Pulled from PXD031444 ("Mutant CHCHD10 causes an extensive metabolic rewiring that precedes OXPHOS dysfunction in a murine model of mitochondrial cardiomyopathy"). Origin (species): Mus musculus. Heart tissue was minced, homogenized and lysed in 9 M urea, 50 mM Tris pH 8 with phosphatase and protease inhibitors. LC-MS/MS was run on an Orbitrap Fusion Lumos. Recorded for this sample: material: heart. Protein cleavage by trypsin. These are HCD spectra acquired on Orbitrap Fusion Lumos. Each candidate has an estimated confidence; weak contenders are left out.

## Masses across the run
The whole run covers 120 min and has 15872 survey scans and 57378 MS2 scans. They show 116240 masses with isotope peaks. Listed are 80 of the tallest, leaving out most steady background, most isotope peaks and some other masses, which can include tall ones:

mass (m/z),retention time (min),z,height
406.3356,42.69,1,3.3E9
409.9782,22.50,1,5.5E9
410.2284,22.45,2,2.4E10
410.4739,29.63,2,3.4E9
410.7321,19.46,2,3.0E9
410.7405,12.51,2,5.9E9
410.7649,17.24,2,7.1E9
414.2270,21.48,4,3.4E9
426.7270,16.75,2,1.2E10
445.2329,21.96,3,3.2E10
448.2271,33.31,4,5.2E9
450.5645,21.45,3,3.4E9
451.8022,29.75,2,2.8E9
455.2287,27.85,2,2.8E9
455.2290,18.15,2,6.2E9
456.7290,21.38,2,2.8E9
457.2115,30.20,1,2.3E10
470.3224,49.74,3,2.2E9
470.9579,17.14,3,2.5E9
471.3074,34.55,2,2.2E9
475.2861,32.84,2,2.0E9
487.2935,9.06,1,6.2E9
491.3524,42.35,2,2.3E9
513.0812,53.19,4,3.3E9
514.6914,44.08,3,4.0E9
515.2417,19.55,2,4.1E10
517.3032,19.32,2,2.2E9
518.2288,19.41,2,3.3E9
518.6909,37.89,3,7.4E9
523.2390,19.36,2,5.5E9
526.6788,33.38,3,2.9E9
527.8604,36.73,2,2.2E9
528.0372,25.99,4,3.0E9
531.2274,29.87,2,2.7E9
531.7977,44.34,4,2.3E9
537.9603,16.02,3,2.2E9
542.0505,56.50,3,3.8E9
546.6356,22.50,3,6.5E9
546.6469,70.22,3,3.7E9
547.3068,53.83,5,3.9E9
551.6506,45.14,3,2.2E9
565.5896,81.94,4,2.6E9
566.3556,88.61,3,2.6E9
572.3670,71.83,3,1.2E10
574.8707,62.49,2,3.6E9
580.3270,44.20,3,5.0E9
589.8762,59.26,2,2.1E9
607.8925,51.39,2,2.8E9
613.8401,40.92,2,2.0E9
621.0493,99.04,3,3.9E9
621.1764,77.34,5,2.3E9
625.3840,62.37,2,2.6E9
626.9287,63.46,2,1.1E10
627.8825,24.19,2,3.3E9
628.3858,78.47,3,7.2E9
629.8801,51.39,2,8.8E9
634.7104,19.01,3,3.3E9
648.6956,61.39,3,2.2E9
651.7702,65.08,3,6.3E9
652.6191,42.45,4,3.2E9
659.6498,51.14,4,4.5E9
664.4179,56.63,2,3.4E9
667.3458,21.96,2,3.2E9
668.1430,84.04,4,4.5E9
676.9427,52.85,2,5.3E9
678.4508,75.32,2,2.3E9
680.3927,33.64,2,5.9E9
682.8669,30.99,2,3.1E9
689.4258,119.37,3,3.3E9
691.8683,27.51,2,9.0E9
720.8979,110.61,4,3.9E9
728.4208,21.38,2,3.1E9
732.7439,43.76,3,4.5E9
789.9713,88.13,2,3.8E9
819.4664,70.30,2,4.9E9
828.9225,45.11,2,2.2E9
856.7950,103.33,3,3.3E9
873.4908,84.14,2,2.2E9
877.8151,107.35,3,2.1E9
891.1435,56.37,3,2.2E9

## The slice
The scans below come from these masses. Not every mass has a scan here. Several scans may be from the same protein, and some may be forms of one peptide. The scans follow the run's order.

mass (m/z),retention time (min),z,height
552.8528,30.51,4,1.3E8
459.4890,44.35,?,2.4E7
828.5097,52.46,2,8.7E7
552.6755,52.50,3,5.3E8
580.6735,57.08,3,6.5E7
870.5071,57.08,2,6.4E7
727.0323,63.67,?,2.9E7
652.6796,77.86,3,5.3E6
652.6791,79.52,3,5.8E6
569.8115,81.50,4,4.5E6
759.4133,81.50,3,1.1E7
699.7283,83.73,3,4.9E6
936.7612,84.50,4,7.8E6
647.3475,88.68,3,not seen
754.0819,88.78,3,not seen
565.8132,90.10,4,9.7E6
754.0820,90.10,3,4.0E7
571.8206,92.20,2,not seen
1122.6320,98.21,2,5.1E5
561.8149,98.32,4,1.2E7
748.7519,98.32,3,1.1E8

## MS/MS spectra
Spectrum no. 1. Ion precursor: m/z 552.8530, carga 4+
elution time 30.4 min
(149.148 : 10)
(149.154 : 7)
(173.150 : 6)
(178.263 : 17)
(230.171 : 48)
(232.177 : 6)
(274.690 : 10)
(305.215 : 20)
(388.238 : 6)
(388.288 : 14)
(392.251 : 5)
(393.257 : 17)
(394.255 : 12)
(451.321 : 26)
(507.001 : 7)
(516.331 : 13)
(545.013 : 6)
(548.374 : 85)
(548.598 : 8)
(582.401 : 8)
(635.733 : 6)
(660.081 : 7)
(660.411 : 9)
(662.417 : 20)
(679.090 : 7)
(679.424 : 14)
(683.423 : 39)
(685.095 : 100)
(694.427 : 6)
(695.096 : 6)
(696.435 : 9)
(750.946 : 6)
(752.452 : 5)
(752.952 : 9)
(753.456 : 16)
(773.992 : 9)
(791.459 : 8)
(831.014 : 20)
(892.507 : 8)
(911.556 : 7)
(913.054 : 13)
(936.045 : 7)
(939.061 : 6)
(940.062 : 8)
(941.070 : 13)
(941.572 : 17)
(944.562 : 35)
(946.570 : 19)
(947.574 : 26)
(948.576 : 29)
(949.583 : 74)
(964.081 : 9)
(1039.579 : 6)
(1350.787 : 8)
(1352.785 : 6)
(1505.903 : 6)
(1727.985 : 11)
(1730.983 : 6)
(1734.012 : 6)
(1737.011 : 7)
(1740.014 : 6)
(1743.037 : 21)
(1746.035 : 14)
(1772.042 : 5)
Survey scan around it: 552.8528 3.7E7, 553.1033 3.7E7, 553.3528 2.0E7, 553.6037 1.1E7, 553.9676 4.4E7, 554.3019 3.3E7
Fragment assignments:
- y(1) +K[TMTpro], 451.32
- y(2) +P, 548.37
- y(2)^2+, 274.69
- y(3) +N, 662.42
- y(4) +E, 791.46
- y(5) +T, 892.51
- y(6) +F, 1039.58
- b(5)^2+, 773.99
- b(5)^3+, 516.33
- b(6)^2+ +N, 831.01
- p-17^4+, 548.60
- cleaved tag, 305.22
Sequence: [TMTpro]-K[TMTpro]K[TMTpro]FTENPK[TMTpro]
Match confidence: 0.99

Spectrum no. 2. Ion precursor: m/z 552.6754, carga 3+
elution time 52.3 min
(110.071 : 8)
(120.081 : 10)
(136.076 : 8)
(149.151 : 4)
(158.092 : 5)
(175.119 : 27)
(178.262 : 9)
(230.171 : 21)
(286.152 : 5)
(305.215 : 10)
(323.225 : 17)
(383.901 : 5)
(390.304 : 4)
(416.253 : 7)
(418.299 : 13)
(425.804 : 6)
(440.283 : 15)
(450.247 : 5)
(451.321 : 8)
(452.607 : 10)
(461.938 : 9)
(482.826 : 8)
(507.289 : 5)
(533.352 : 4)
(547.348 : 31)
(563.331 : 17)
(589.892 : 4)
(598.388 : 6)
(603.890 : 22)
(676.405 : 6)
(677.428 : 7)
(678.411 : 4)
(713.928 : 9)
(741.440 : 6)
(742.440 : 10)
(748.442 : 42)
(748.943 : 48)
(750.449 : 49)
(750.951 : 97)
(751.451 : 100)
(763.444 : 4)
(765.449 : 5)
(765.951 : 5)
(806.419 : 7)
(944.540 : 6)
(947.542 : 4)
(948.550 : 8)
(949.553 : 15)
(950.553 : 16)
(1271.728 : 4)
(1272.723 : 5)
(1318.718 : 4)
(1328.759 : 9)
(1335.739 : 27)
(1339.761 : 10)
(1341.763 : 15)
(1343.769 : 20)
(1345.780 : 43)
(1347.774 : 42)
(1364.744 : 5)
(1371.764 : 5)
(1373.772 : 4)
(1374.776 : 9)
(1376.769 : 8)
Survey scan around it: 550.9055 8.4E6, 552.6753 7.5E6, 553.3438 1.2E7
Fragment assignments:
- y(1) +R, 175.12
- y(3) +FQ, 450.25
- y(4) +L, 563.33
- y(6) +NE, 806.42
- b(1) +[TMTpro]-L, 418.30
- b(2)^2+ +K[TMTpro], 425.80
- b(3)^2+ +N, 482.83
- b(4)^2+ +E, 547.35
- b(5)^2+ +L, 603.89
- b(6)^2+ +F, 677.43
- y(1)-17, 158.09
- y(2)-17, 286.15
- a(1), 390.30
- Imm-F, 120.08
- cleaved tag, 305.22
Sequence: [TMTpro]-LK[TMTpro]NELFQR
Match confidence: 0.99

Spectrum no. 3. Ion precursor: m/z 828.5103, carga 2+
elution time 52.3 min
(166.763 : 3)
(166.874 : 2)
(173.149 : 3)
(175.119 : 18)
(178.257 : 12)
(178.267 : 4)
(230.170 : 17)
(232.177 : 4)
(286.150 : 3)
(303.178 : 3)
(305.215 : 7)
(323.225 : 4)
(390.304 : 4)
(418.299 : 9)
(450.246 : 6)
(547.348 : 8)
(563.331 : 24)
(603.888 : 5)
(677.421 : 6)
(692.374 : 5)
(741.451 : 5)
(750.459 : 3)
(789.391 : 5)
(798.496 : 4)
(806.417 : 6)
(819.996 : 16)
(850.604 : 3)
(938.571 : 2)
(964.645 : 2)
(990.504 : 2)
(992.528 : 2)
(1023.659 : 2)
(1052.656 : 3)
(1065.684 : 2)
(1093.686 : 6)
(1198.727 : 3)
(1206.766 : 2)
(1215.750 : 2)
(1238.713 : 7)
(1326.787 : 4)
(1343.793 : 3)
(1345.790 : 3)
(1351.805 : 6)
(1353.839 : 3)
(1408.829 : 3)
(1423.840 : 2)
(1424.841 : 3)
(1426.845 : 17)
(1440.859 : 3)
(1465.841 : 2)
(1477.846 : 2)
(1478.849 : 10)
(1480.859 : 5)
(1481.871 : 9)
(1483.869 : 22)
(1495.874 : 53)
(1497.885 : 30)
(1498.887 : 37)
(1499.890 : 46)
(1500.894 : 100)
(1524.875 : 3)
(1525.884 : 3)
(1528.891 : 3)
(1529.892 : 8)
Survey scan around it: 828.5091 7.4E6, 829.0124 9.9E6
Same neutral mass as scan 2, at another charge and at about the same time. Shared peaks include that scan's b(1), b(4)^2+, b(5)^2+, b(6)^2+, y(1), y(3), y(4) and y(6).
Fragment assignments:
- y(1) +R, 175.12
- y(2) +Q, 303.18
- y(3) +F, 450.25
- y(4) +L, 563.33
- y(5) +E, 692.37
- y(6) +N, 806.42
- y(7) +K[TMTpro], 1238.71
- b(1) +[TMTpro]-L, 418.30
- b(2) +K[TMTpro], 850.60
- b(3) +N, 964.65
- b(4) +E, 1093.69
- b(4)^2+, 547.35
- b(5) +L, 1206.77
- b(5)^2+, 603.89
- b(6) +F, 1353.84
- b(6)^2+, 677.42
- b(7)^2+ +Q, 741.45
- y(2)-17, 286.15
- y(6)-17, 789.39
- a(1), 390.30
- p-17^2+, 820.00
- cleaved tag, 305.22
Sequence: [TMTpro]-LK[TMTpro]NELFQR
Match confidence: 0.99

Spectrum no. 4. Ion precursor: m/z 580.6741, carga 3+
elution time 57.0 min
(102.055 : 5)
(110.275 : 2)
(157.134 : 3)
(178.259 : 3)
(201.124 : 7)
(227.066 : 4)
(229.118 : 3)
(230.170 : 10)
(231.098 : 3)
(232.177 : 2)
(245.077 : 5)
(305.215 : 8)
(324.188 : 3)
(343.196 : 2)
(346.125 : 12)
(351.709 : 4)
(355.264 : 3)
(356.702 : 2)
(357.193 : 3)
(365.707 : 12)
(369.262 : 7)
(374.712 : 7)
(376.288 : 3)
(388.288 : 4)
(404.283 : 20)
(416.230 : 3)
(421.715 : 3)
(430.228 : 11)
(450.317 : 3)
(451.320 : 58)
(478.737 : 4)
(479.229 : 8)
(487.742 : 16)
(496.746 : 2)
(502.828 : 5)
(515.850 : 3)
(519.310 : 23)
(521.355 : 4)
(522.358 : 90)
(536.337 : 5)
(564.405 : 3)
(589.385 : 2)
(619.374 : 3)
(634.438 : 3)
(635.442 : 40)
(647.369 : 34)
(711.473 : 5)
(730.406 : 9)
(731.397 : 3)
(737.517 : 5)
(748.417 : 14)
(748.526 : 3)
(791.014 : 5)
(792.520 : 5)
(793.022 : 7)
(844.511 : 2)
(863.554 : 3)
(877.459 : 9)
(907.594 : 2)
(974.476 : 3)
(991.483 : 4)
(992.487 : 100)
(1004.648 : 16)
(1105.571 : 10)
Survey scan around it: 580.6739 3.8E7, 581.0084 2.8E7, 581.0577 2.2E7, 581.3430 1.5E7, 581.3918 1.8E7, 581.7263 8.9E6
Fragment assignments:
- y(1) +K[TMTpro], 451.32
- y(2) +A, 522.36
- y(3) +L, 635.44
- y(4) +I, 748.53
- y(5) +D, 863.55
- b(1) +[TMTpro]-V, 404.28
- b(2) +D, 519.31
- b(3) +Q, 647.37
- b(4) +T, 748.42
- b(5) +E, 877.46
- b(6) +D, 992.49
- b(7) +I, 1105.57
- b(4)-18, 730.41
- b(4)-17, 731.40
- b(6)-18, 974.48
- a(1), 376.29
- a(3), 619.37
- DI-28 internal, 201.12
- ED-18 internal, 227.07
- DI internal, 229.12
- TE internal, 231.10
- ED internal, 245.08
- TED internal, 346.13
- Imm-E, 102.06
- cleaved tag, 305.22
Sequence: [TMTpro]-VDQTEDILAK[TMTpro]
Match confidence: 0.99

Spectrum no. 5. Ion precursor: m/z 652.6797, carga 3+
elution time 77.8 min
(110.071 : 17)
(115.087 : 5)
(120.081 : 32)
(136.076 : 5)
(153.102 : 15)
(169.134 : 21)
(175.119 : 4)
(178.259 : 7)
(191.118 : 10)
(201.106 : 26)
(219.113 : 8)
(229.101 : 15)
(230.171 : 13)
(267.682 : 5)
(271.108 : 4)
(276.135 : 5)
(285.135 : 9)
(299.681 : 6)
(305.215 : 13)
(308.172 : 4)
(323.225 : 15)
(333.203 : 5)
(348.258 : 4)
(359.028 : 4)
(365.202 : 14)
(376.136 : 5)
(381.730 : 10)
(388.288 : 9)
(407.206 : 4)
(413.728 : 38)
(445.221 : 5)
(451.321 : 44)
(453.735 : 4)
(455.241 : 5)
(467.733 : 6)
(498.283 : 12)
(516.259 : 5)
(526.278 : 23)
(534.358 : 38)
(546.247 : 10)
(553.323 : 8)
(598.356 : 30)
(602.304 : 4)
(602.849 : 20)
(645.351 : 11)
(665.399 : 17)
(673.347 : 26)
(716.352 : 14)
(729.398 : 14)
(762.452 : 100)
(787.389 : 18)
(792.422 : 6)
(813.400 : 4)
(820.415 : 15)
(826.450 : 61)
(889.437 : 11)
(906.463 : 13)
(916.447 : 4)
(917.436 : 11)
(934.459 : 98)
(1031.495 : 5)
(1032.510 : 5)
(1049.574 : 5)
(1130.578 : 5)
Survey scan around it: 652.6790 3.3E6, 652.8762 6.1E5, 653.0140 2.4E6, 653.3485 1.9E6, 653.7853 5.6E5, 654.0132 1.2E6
Fragment assignments:
- y(1) +K[TMTpro], 451.32
- y(2) +M[Oxidation], 598.36
- y(2)^2+, 299.68
- y(3) +M, 729.40
- y(3)^2+, 365.20
- y(4) +P, 826.45
- y(4)^2+, 413.73
- b(2) +FA, 219.11
- b(3) +G, 276.14
- b(5) +LH, 526.28
- b(6) +F, 673.35
- b(7) +F, 820.42
- b(8) +N, 934.46
- b(8)^2+, 467.73
- b(9)^2+ +P, 516.26
- b(10) +V, 1130.58
- y(2)-64, 534.36
- y(2)-64^2+, 267.68
- y(3)-64, 665.40
- y(3)-64^2+, 333.20
- y(4)-64, 762.45
- y(4)-64^2+, 381.73
- b(8)-18, 916.45
- b(8)-17, 917.44
- a(2), 191.12
- a(5), 498.28
- a(6), 645.35
- a(7), 792.42
- a(8), 906.46
- PM-28 internal, 201.11
- PM internal, 229.10
- HF internal, 285.14
- GLH internal, 308.17
- PMM[Oxidation] internal, 376.14
- GLHF internal, 455.24
- HFFN internal, 546.25
- Imm-H, 110.07
- Imm-F, 120.08
- cleaved tag, 305.22
Sequence: FAGLHFFNPVPMM[Oxidation]K[TMTpro]
Match confidence: 0.99

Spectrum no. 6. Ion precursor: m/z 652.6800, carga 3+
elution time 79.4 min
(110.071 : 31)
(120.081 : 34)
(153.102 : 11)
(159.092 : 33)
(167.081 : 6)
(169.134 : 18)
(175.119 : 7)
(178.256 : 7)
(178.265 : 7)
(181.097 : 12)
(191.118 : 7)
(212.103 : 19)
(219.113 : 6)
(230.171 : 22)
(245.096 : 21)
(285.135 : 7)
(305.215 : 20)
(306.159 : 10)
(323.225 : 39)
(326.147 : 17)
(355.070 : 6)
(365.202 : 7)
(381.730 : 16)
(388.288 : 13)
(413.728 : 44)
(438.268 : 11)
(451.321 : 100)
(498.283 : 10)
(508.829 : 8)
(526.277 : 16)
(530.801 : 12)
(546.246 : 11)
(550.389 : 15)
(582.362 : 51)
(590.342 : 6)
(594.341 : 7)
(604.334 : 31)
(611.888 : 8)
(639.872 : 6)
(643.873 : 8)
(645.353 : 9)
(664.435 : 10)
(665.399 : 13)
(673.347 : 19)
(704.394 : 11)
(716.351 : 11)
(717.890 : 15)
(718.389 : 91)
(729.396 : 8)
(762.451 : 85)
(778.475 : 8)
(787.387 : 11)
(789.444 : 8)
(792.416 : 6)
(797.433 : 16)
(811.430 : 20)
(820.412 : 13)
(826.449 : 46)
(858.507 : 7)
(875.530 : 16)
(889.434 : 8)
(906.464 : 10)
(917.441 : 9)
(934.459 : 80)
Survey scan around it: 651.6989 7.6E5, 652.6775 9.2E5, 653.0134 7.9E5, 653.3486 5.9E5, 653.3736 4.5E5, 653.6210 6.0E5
Same precursor as scan 5, but 2 min later. A modification may sit on another residue here, which would move the fragments between the two sites. Recurring here: that scan's b(6), b(7), b(8), y(1), y(3), y(3)^2+, y(4) and y(4)^2+.
Fragment assignments:
- y(1) +K[TMTpro], 451.32
- y(2) +M, 582.36
- y(3) +M[Oxidation], 729.40
- y(3)^2+, 365.20
- y(4) +P, 826.45
- y(4)^2+, 413.73
- b(2) +FA, 219.11
- b(5) +GLH, 526.28
- b(6) +F, 673.35
- b(7) +F, 820.41
- b(8) +N, 934.46
- y(3)-64, 665.40
- y(4)-64, 762.45
- y(4)-64^2+, 381.73
- a(2), 191.12
- a(5), 498.28
- a(6), 645.35
- a(7), 792.42
- a(8), 906.46
- HFFN internal, 546.25
- Imm-H, 110.07
- Imm-F, 120.08
- cleaved tag, 305.22
Sequence: FAGLHFFNPVPM[Oxidation]MK[TMTpro]
Match confidence: 0.95

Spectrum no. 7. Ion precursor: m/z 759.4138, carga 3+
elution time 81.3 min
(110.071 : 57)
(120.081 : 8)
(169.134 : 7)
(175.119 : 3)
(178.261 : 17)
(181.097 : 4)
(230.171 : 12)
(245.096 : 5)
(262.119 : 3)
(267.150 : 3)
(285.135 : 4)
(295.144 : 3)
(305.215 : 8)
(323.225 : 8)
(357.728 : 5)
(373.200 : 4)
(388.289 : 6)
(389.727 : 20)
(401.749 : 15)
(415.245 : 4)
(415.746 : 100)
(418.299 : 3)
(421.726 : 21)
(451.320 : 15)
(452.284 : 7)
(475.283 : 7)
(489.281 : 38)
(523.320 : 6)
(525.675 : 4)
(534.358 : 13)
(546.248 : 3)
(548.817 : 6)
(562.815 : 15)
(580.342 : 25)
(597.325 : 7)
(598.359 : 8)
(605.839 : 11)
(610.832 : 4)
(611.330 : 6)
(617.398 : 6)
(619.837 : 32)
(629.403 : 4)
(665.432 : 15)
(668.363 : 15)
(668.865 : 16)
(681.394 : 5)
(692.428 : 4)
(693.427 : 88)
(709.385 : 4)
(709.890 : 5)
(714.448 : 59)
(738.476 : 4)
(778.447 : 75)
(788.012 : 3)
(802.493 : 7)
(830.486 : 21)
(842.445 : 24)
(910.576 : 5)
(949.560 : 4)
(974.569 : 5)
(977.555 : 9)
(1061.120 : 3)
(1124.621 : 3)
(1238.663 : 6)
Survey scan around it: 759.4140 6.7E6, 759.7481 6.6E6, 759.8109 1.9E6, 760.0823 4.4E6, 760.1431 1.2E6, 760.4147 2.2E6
Fragment assignments:
- y(1) +K[TMTpro], 451.32
- y(2) +M[Oxidation], 598.36
- y(3)^2+ +M[Oxidation], 373.20
- y(4) +P, 842.45
- y(4)^2+, 421.73
- b(1) +[TMTpro]-F, 452.28
- b(2) +A, 523.32
- b(3) +G, 580.34
- b(4) +L, 693.43
- b(5) +H, 830.49
- b(5)^2+, 415.75
- b(6) +F, 977.56
- b(6)^2+, 489.28
- b(7) +F, 1124.62
- b(7)^2+, 562.82
- b(8) +N, 1238.66
- b(8)^2+, 619.84
- b(9)^2+ +P, 668.36
- y(2)-64, 534.36
- y(3)-64, 681.39
- y(4)-64, 778.45
- y(4)-64^2+, 389.73
- y(6)-64, 974.57
- b(8)-18^2+, 610.83
- b(10)-17^2+, 709.39
- a(4), 665.43
- a(5), 802.49
- a(6), 949.56
- PM[Oxidation] internal, 245.10
- FN internal, 262.12
- FF-28 internal, 267.15
- HF internal, 285.14
- FF internal, 295.14
- HFFN internal, 546.25
- Imm-H, 110.07
- Imm-F, 120.08
- cleaved tag, 305.22
- b(9)^2+ isotope, 668.87
- b(10)-17^2+ isotope, 709.89
Sequence: [TMTpro]-FAGLHFFNPVPM[Oxidation]M[Oxidation]K[TMTpro]
Match confidence: 0.99

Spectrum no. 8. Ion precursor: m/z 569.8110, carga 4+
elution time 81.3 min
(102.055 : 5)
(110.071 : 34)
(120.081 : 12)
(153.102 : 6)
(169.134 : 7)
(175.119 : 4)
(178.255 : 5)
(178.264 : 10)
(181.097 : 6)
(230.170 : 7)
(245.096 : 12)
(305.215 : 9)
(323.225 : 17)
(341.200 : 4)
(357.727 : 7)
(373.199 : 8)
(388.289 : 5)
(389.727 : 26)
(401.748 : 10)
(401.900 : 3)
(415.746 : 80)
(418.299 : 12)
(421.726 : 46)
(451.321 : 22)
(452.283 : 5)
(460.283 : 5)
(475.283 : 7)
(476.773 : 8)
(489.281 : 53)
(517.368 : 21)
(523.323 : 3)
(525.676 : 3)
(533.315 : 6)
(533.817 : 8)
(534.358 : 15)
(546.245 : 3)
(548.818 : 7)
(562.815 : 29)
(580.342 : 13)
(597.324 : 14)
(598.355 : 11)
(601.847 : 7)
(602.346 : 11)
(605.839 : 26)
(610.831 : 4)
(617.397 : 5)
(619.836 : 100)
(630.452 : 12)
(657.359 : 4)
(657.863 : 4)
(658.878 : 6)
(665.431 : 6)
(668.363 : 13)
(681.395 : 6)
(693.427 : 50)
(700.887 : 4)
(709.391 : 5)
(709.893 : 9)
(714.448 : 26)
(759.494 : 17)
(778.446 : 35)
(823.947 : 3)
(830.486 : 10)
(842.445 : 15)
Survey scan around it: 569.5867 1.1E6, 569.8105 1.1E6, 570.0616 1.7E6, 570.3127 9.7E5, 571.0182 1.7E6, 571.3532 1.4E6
Same neutral mass as scan 7, in a different charge state and at about the same time. Shared peaks include scan 7's b(7)^2+, b(8)^2+, b(9)^2+, y(1), y(2), y(3)^2+, y(4) and y(4)^2+.
Fragment assignments:
- y(1) +K[TMTpro], 451.32
- y(2) +M[Oxidation], 598.36
- y(3)^2+ +M[Oxidation], 373.20
- y(4) +P, 842.45
- y(4)^2+, 421.73
- b(1) +[TMTpro]-F, 452.28
- b(2) +A, 523.32
- b(3) +G, 580.34
- b(4) +L, 693.43
- b(5) +H, 830.49
- b(5)^2+, 415.75
- b(6)^2+ +F, 489.28
- b(7)^2+ +F, 562.82
- b(8)^2+ +N, 619.84
- b(9)^2+ +P, 668.36
- y(2)-64, 534.36
- y(3)-64, 681.40
- y(3)-64^2+, 341.20
- y(4)-64, 778.45
- y(4)-64^2+, 389.73
- b(8)-18^2+, 610.83
- b(10)-17^2+, 709.39
- a(4), 665.43
- PM[Oxidation] internal, 245.10
- HFFN internal, 546.25
- Imm-H, 110.07
- Imm-F, 120.08
- cleaved tag, 305.22
Sequence: [TMTpro]-FAGLHFFNPVPM[Oxidation]M[Oxidation]K[TMTpro]
Match confidence: 0.99

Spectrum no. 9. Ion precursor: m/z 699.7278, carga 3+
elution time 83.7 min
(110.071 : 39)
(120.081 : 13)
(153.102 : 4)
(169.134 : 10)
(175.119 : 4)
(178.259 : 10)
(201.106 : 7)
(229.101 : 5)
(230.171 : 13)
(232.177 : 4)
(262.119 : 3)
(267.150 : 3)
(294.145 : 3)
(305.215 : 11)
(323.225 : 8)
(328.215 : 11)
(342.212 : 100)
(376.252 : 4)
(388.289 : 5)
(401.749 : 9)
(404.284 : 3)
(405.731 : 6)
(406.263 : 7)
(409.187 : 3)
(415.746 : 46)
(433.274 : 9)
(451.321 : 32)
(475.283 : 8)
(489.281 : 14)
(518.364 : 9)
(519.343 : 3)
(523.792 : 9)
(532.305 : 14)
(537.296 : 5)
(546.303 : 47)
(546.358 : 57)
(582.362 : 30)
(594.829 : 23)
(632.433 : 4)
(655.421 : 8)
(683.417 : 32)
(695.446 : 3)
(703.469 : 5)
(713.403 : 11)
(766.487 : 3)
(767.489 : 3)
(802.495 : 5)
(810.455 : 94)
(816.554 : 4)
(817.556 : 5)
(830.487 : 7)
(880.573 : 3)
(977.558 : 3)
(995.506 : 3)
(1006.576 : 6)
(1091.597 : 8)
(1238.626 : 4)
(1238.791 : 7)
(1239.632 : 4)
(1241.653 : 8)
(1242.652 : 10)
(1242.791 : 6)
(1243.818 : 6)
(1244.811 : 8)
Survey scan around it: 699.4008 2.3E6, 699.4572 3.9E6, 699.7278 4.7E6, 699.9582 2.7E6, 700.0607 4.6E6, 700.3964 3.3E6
Fragment assignments:
- y(1) +K[TMTpro], 451.32
- y(2) +M, 582.36
- y(3) +M, 713.40
- y(4) +P, 810.46
- y(4)^2+, 405.73
- y(6) +PV, 1006.58
- b(1) +[TMTpro]-A, 376.25
- b(2) +G, 433.27
- b(3) +L, 546.36
- b(4) +H, 683.42
- b(4)^2+, 342.21
- b(5) +F, 830.49
- b(5)^2+, 415.75
- b(6) +F, 977.56
- b(6)^2+, 489.28
- b(7) +N, 1091.60
- b(7)^2+, 546.30
- b(8)^2+ +P, 594.83
- b(7)-18^2+, 537.30
- a(3), 518.36
- a(4), 655.42
- a(5), 802.50
- PM-28 internal, 201.11
- PM internal, 229.10
- FN internal, 262.12
- FFN internal, 409.19
- Imm-H, 110.07
- Imm-F, 120.08
- cleaved tag, 305.22
Sequence: [TMTpro]-AGLHFFNPVPMMK[TMTpro]
Match confidence: 0.99

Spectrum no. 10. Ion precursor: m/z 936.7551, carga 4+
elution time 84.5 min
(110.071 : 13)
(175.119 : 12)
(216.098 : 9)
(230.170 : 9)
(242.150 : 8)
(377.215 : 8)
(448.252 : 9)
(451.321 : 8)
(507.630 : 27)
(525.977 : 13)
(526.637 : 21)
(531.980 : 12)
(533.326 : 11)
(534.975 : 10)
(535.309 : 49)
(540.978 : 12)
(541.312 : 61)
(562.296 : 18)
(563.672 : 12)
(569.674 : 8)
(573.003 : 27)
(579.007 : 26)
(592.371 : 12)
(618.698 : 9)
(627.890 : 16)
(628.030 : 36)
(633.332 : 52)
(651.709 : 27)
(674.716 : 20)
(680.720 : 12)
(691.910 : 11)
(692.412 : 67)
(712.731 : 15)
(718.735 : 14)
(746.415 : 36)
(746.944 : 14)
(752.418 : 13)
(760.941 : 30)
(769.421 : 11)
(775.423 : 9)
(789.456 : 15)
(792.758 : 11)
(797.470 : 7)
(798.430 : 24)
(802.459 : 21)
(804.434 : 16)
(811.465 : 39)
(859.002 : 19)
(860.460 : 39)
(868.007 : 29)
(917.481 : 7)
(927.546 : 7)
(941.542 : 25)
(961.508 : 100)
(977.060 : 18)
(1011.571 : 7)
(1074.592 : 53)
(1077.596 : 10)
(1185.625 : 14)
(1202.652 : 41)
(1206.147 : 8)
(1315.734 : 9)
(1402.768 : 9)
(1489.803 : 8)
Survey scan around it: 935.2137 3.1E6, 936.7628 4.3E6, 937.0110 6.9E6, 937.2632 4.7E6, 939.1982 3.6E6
Fragment assignments:
- y(1) +R, 175.12
- y(3) +TT, 377.22
- y(4) +A, 448.25
- y(5) +N, 562.30
- y(6) +A, 633.33
- y(7) +I, 746.42
- y(8) +N, 860.46
- y(9) +T, 961.51
- y(10) +I, 1074.59
- y(11) +Q, 1202.65
- y(12) +L, 1315.73
- y(13) +S, 1402.77
- y(14) +S, 1489.80
- b(2) +[TMTpro]-LD, 533.33
- b(5)^2+ +K[TMTpro]FA, 592.37
- b(6)^2+ +A, 627.89
- b(7)^2+ +E, 692.41
- b(8)^2+ +H, 760.94
- b(8)^3+, 507.63
- b(9)^2+ +T, 811.47
- b(9)^3+, 541.31
- b(10)^2+ +I, 868.01
- b(10)^3+, 579.01
- b(11)^2+ +F, 941.54
- b(11)^3+, 628.03
- b(12)^2+ +A, 977.06
- b(12)^3+, 651.71
- b(13)^3+ +S, 680.72
- b(14)^2+ +N, 1077.60
- b(14)^3+, 718.74
- b(15)^3+ +T, 752.42
- y(11)-17, 1185.63
- b(9)-18^2+, 802.46
- b(10)-18^2+, 859.00
- b(13)-18^2+, 1011.57
- b(17)-18^2+, 1206.15
- NT internal, 216.10
- LQ internal, 242.15
- Imm-H, 110.07
Sequence: [TMTpro]-LDK[TMTpro]FAAEHTIFASNTSSLQITNIANATTR
Match confidence: 0.90

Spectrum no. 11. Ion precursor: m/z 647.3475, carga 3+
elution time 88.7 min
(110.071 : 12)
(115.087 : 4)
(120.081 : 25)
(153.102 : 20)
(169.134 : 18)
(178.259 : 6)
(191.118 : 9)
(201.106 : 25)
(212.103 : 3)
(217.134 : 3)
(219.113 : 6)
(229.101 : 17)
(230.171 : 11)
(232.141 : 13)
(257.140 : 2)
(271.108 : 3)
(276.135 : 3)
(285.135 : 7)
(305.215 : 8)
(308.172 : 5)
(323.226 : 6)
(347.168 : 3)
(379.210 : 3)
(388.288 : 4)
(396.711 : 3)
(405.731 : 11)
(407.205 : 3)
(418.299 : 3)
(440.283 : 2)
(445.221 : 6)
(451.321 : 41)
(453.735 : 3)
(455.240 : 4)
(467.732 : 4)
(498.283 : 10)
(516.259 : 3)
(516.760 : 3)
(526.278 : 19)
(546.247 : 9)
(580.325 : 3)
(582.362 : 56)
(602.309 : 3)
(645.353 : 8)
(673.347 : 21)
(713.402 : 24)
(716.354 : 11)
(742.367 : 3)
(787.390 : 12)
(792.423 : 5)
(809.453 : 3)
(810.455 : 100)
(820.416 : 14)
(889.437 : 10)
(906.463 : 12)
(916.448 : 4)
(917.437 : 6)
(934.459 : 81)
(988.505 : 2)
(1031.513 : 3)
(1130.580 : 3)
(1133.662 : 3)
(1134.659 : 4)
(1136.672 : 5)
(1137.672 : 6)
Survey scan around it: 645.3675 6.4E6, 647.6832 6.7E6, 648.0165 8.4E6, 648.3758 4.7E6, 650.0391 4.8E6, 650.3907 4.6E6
Against scan 5, the neutral mass is about 16.00 Da lighter. Recurring here: that scan's b(5), b(6), b(7), b(8), b(8)^2+, b(9)^2+, b(10) and y(1). Moved by the same mass, divided by the ion's charge: that scan's y(2) to 582.36, y(3) to 713.40, y(4) to 810.46, y(4)^2+ to 405.73.
Fragment assignments:
- y(1) +K[TMTpro], 451.32
- y(2) +M, 582.36
- y(3) +M, 713.40
- y(4) +P, 810.46
- y(4)^2+, 405.73
- b(2) +FA, 219.11
- b(3) +G, 276.14
- b(5) +LH, 526.28
- b(6) +F, 673.35
- b(7) +F, 820.42
- b(8) +N, 934.46
- b(8)^2+, 467.73
- b(9) +P, 1031.51
- b(9)^2+, 516.26
- b(10) +V, 1130.58
- b(8)-18, 916.45
- b(8)-17, 917.44
- a(2), 191.12
- a(5), 498.28
- a(6), 645.35
- a(7), 792.42
- a(8), 906.46
- PM-28 internal, 201.11
- NP internal, 212.10
- PM internal, 229.10
- HF-28 internal, 257.14
- HF internal, 285.14
- GLH internal, 308.17
- AGLH internal, 379.21
- GLHF internal, 455.24
- HFFN internal, 546.25
- Imm-H, 110.07
- Imm-F, 120.08
- cleaved tag, 305.22
- b(9)^2+ isotope, 516.76
Sequence: FAGLHFFNPVPMMK[TMTpro]
Match confidence: 0.99

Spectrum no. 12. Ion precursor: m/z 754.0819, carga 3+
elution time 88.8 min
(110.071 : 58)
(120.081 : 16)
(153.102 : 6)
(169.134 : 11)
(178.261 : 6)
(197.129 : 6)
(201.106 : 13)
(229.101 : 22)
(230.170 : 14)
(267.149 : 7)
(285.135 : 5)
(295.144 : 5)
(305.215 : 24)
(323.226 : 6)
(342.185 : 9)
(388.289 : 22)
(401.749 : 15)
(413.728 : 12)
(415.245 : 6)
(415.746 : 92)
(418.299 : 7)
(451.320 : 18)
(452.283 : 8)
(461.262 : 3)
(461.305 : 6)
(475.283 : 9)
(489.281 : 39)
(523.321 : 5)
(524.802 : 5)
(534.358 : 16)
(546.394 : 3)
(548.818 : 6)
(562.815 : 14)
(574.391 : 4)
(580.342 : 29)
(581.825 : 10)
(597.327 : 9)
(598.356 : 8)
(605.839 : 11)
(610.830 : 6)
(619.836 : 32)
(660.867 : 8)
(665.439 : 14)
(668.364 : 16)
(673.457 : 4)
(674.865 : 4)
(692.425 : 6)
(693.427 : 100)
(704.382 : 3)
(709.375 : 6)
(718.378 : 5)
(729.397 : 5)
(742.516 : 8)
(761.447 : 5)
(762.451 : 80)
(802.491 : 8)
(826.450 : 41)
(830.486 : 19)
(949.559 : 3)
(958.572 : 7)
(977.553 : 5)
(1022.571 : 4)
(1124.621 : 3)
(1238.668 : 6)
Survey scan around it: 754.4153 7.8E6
Relative to scan 8, this peptide measures about 15.99 Da lighter. Recurring here: scan 8's b(5), b(5)^2+, b(6)^2+, b(7)^2+, b(8)^2+, b(9)^2+, y(1) and y(2). Shifted by that mass, divided by the ion's charge: scan 8's y(4) to 826.45, y(4)^2+ to 413.73.
Fragment assignments:
- y(1) +K[TMTpro], 451.32
- y(2) +M[Oxidation], 598.36
- y(3) +M, 729.40
- y(4) +P, 826.45
- y(4)^2+, 413.73
- y(6) +PV, 1022.57
- b(1) +[TMTpro]-F, 452.28
- b(2) +A, 523.32
- b(3) +G, 580.34
- b(4) +L, 693.43
- b(5) +H, 830.49
- b(5)^2+, 415.75
- b(6) +F, 977.55
- b(6)^2+, 489.28
- b(7) +F, 1124.62
- b(7)^2+, 562.82
- b(8) +N, 1238.67
- b(8)^2+, 619.84
- b(9)^2+ +P, 668.36
- y(2)-64, 534.36
- y(4)-64, 762.45
- y(6)-64, 958.57
- b(8)-18^2+, 610.83
- a(5), 802.49
- a(6), 949.56
- PV-28 internal, 169.13
- PV internal, 197.13
- PM-28 internal, 201.11
- PM internal, 229.10
- FF-28 internal, 267.15
- HF internal, 285.14
- FF internal, 295.14
- Imm-H, 110.07
- Imm-F, 120.08
- cleaved tag, 305.22
Sequence: [TMTpro]-FAGLHFFNPVPMM[Oxidation]K[TMTpro]
Match confidence: 0.95

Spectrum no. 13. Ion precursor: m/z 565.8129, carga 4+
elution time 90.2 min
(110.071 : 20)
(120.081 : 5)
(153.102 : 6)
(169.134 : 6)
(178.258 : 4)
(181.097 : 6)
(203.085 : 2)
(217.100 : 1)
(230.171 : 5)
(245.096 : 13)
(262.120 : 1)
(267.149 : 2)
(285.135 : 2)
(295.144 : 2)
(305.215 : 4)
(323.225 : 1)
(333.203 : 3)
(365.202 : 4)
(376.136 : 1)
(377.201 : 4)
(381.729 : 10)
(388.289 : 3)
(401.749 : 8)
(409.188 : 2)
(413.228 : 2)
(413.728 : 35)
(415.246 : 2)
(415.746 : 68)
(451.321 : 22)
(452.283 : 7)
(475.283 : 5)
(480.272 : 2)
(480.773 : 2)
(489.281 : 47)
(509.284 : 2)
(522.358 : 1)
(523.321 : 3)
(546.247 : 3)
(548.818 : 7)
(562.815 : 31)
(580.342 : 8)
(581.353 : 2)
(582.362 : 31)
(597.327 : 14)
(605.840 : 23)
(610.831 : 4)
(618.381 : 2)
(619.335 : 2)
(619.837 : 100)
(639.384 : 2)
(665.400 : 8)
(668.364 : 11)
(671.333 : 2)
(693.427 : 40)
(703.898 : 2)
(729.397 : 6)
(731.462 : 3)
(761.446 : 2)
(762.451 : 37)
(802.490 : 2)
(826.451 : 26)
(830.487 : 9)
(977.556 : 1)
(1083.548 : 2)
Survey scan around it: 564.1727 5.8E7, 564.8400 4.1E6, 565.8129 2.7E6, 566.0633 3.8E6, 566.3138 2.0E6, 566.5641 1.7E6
The same neutral mass as scan 12, in a different charge state. A modification may sit on another residue here, which would move the fragments between the two sites. Shared peaks include scan 12's b(6)^2+, b(7)^2+, b(8)^2+, b(9)^2+, y(1), y(3), y(4) and y(4)^2+.
Fragment assignments:
- y(1) +K[TMTpro], 451.32
- y(2) +M, 582.36
- y(3) +M[Oxidation], 729.40
- y(3)^2+, 365.20
- y(4) +P, 826.45
- y(4)^2+, 413.73
- b(1) +[TMTpro]-F, 452.28
- b(2) +A, 523.32
- b(3) +G, 580.34
- b(4) +L, 693.43
- b(5) +H, 830.49
- b(5)^2+, 415.75
- b(6) +F, 977.56
- b(6)^2+, 489.28
- b(7)^2+ +F, 562.82
- b(8)^2+ +N, 619.84
- b(9)^2+ +P, 668.36
- y(3)-64, 665.40
- y(3)-64^2+, 333.20
- y(4)-64, 762.45
- y(4)-64^2+, 381.73
- b(6)-18^2+, 480.27
- b(8)-18^2+, 610.83
- a(5), 802.49
- PM[Oxidation]-28 internal, 217.10
- PM[Oxidation] internal, 245.10
- FN internal, 262.12
- FF-28 internal, 267.15
- HF internal, 285.14
- FF internal, 295.14
- PM[Oxidation]M internal, 376.14
- FFN internal, 409.19
- HFFN internal, 546.25
- Imm-H, 110.07
- Imm-F, 120.08
- cleaved tag, 305.22
Sequence: [TMTpro]-FAGLHFFNPVPM[Oxidation]MK[TMTpro]
Match confidence: 0.98

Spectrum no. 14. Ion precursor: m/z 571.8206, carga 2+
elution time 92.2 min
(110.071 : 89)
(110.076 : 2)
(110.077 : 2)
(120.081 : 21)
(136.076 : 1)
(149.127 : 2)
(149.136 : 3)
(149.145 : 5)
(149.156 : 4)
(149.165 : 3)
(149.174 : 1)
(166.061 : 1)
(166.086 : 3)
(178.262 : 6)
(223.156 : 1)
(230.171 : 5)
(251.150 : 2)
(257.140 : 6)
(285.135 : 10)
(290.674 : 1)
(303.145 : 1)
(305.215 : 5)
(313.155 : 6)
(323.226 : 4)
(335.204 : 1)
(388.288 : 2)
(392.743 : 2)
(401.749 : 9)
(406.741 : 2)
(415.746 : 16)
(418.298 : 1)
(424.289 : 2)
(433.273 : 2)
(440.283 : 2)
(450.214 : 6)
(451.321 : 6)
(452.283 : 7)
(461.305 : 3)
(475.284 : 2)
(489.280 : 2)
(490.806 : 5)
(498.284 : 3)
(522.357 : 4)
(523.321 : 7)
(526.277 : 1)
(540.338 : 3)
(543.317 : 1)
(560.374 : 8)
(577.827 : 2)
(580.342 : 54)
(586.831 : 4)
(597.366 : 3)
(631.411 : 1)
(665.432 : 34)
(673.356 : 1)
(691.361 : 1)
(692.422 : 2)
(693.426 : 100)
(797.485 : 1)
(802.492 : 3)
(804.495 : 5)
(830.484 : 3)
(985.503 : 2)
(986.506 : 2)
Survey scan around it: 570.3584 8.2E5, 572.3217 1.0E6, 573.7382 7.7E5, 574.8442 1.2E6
Against scan 13, the neutral mass is about 1117.60 Da lighter. Shared peaks include that scan's b(1), b(2), b(3), b(4), b(5), b(5)^2+ and b(6)^2+.
Fragment assignments:
- y(1) +F, 166.09
- y(2) +F, 313.16
- y(3) +H, 450.21
- y(6) +AGL, 691.36
- b(1) +[TMTpro]-F, 452.28
- b(2) +A, 523.32
- b(3) +G, 580.34
- b(4) +L, 693.43
- b(5) +H, 830.48
- b(5)^2+, 415.75
- b(6)^2+ +F, 489.28
- b(5)-18^2+, 406.74
- a(1), 424.29
- a(4), 665.43
- a(5), 802.49
- LH-28 internal, 223.16
- LH internal, 251.15
- HF-28 internal, 257.14
- HF internal, 285.14
- Imm-H, 110.07
- Imm-F, 120.08
- cleaved tag, 305.22
Sequence: [TMTpro]-FAGLHFF
Match confidence: 0.95

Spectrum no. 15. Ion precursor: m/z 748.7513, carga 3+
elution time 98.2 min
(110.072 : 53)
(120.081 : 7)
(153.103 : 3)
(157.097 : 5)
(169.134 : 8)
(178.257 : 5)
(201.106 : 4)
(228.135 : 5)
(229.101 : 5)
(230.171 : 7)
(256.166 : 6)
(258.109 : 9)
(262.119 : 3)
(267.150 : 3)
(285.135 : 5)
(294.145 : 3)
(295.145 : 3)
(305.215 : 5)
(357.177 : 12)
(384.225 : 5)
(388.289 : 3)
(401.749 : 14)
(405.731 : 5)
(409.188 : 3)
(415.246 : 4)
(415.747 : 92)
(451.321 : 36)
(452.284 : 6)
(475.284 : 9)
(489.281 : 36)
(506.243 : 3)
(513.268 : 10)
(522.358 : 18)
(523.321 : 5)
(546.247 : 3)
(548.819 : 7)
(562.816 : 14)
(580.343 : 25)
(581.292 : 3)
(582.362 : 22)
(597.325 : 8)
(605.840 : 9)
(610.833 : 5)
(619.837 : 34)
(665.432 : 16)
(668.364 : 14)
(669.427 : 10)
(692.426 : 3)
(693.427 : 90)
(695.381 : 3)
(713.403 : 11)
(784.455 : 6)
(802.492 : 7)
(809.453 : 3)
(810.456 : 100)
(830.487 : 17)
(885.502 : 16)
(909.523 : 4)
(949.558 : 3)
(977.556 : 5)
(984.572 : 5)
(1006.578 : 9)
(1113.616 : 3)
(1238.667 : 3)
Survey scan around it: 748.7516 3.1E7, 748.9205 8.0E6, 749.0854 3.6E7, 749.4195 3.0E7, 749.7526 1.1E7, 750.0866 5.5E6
Relative to scan 11, the neutral mass is about 304.21 Da heavier. Recurring here: scan 11's y(1), y(2), y(3), y(4) and y(4)^2+. Moved by the same mass: that scan's b(2) to 523.32, b(3) to 580.34, b(5) to 830.49, b(6) to 977.56, b(8) to 1238.67.
Fragment assignments:
- y(1) +K[TMTpro], 451.32
- y(2) +M, 582.36
- y(3) +M, 713.40
- y(4) +P, 810.46
- y(4)^2+, 405.73
- y(5) +V, 909.52
- y(6) +P, 1006.58
- b(1) +[TMTpro]-F, 452.28
- b(2) +A, 523.32
- b(3) +G, 580.34
- b(4) +L, 693.43
- b(5) +H, 830.49
- b(5)^2+, 415.75
- b(6) +F, 977.56
- b(6)^2+, 489.28
- b(7)^2+ +F, 562.82
- b(8) +N, 1238.67
- b(8)^2+, 619.84
- b(9)^2+ +P, 668.36
- b(8)-18^2+, 610.83
- a(4), 665.43
- a(5), 802.49
- a(6), 949.56
- PM-28 internal, 201.11
- PM internal, 229.10
- FN internal, 262.12
- FF-28 internal, 267.15
- HF internal, 285.14
- FF internal, 295.15
- FFN internal, 409.19
- FFNP internal, 506.24
- HFFN internal, 546.25
- Imm-H, 110.07
- Imm-F, 120.08
- cleaved tag, 305.22
Sequence: [TMTpro]-FAGLHFFNPVPMMK[TMTpro]
Match confidence: 0.99

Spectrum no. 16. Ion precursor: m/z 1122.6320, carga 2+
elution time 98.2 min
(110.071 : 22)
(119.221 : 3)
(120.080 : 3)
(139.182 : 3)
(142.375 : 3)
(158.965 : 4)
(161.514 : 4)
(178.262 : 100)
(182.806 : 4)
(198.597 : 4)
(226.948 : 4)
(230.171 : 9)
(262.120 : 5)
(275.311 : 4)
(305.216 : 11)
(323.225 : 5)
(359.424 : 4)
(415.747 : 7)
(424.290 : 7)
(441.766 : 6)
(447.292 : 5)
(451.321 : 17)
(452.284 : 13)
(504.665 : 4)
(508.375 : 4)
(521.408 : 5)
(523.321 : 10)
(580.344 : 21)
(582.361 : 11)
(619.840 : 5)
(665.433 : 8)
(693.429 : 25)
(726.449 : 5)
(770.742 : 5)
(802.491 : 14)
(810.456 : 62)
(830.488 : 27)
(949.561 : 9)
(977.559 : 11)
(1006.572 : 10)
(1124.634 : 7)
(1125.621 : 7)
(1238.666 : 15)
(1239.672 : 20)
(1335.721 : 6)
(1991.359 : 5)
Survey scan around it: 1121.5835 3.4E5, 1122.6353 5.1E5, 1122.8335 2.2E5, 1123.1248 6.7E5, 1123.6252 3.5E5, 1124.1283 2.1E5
The same neutral mass as scan 15, in a different charge state and at about the same time. Recurring here: scan 15's b(5), b(6), b(8), b(8)^2+, y(1), y(2), y(4) and y(6).
Fragment assignments:
- y(1) +K[TMTpro], 451.32
- y(2) +M, 582.36
- y(4) +PM, 810.46
- y(6) +PV, 1006.57
- b(1) +[TMTpro]-F, 452.28
- b(2) +A, 523.32
- b(3) +G, 580.34
- b(4) +L, 693.43
- b(5) +H, 830.49
- b(6) +F, 977.56
- b(7) +F, 1124.63
- b(8) +N, 1238.67
- b(8)^2+, 619.84
- b(9) +P, 1335.72
- a(1), 424.29
- a(4), 665.43
- a(5), 802.49
- a(6), 949.56
- FN internal, 262.12
- Imm-H, 110.07
- Imm-F, 120.08
- cleaved tag, 305.22
- b(8) isotope, 1239.67
Sequence: [TMTpro]-FAGLHFFNPVPMMK[TMTpro]
Match confidence: 0.90

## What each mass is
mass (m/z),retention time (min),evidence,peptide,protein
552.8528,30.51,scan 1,[TMTpro]-K[TMTpro]K[TMTpro]FTENPK[TMTpro],Hadh
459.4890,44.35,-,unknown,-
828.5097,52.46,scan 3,[TMTpro]-LK[TMTpro]NELFQR,Hadh
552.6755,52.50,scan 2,[TMTpro]-LK[TMTpro]NELFQR,Hadh
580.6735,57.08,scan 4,[TMTpro]-VDQTEDILAK[TMTpro],Hadh
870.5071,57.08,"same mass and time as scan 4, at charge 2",[TMTpro]-VDQTEDILAK[TMTpro],Hadh
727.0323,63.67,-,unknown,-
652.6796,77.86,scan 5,FAGLHFFNPVPMM[Oxidation]K[TMTpro],Hadh
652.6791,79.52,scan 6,FAGLHFFNPVPM[Oxidation]MK[TMTpro],Hadh
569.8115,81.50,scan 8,[TMTpro]-FAGLHFFNPVPM[Oxidation]M[Oxidation]K[TMTpro],Hadh
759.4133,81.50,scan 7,[TMTpro]-FAGLHFFNPVPM[Oxidation]M[Oxidation]K[TMTpro],Hadh
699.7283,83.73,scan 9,[TMTpro]-AGLHFFNPVPMMK[TMTpro],Hadh
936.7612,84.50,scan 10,[TMTpro]-LDK[TMTpro]FAAEHTIFASNTSSLQITNIANATTR,Hadh
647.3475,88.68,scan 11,FAGLHFFNPVPMMK[TMTpro],Hadh
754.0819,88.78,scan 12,[TMTpro]-FAGLHFFNPVPMM[Oxidation]K[TMTpro],Hadh
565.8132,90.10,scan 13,[TMTpro]-FAGLHFFNPVPM[Oxidation]MK[TMTpro],Hadh
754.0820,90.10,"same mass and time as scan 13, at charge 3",[TMTpro]-FAGLHFFNPVPM[Oxidation]MK[TMTpro],Hadh
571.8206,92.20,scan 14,[TMTpro]-FAGLHFF,Hadh
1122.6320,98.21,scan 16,[TMTpro]-FAGLHFFNPVPMMK[TMTpro],Hadh
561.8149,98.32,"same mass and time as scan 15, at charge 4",[TMTpro]-FAGLHFFNPVPMMK[TMTpro],Hadh
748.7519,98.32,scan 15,[TMTpro]-FAGLHFFNPVPMMK[TMTpro],Hadh

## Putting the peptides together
- Scans 1, 2, 3, 4, 5, 6, 7, 8, 9, 10, 11, 12, 13, 14, 15 and 16: 7 peptides of Hydroxyacyl-coenzyme A dehydrogenase, mitochondrial (Hadh, Q61425). These scans cover residues 56-65, 80-87, 126-162 and 166-179 of its 314 residues.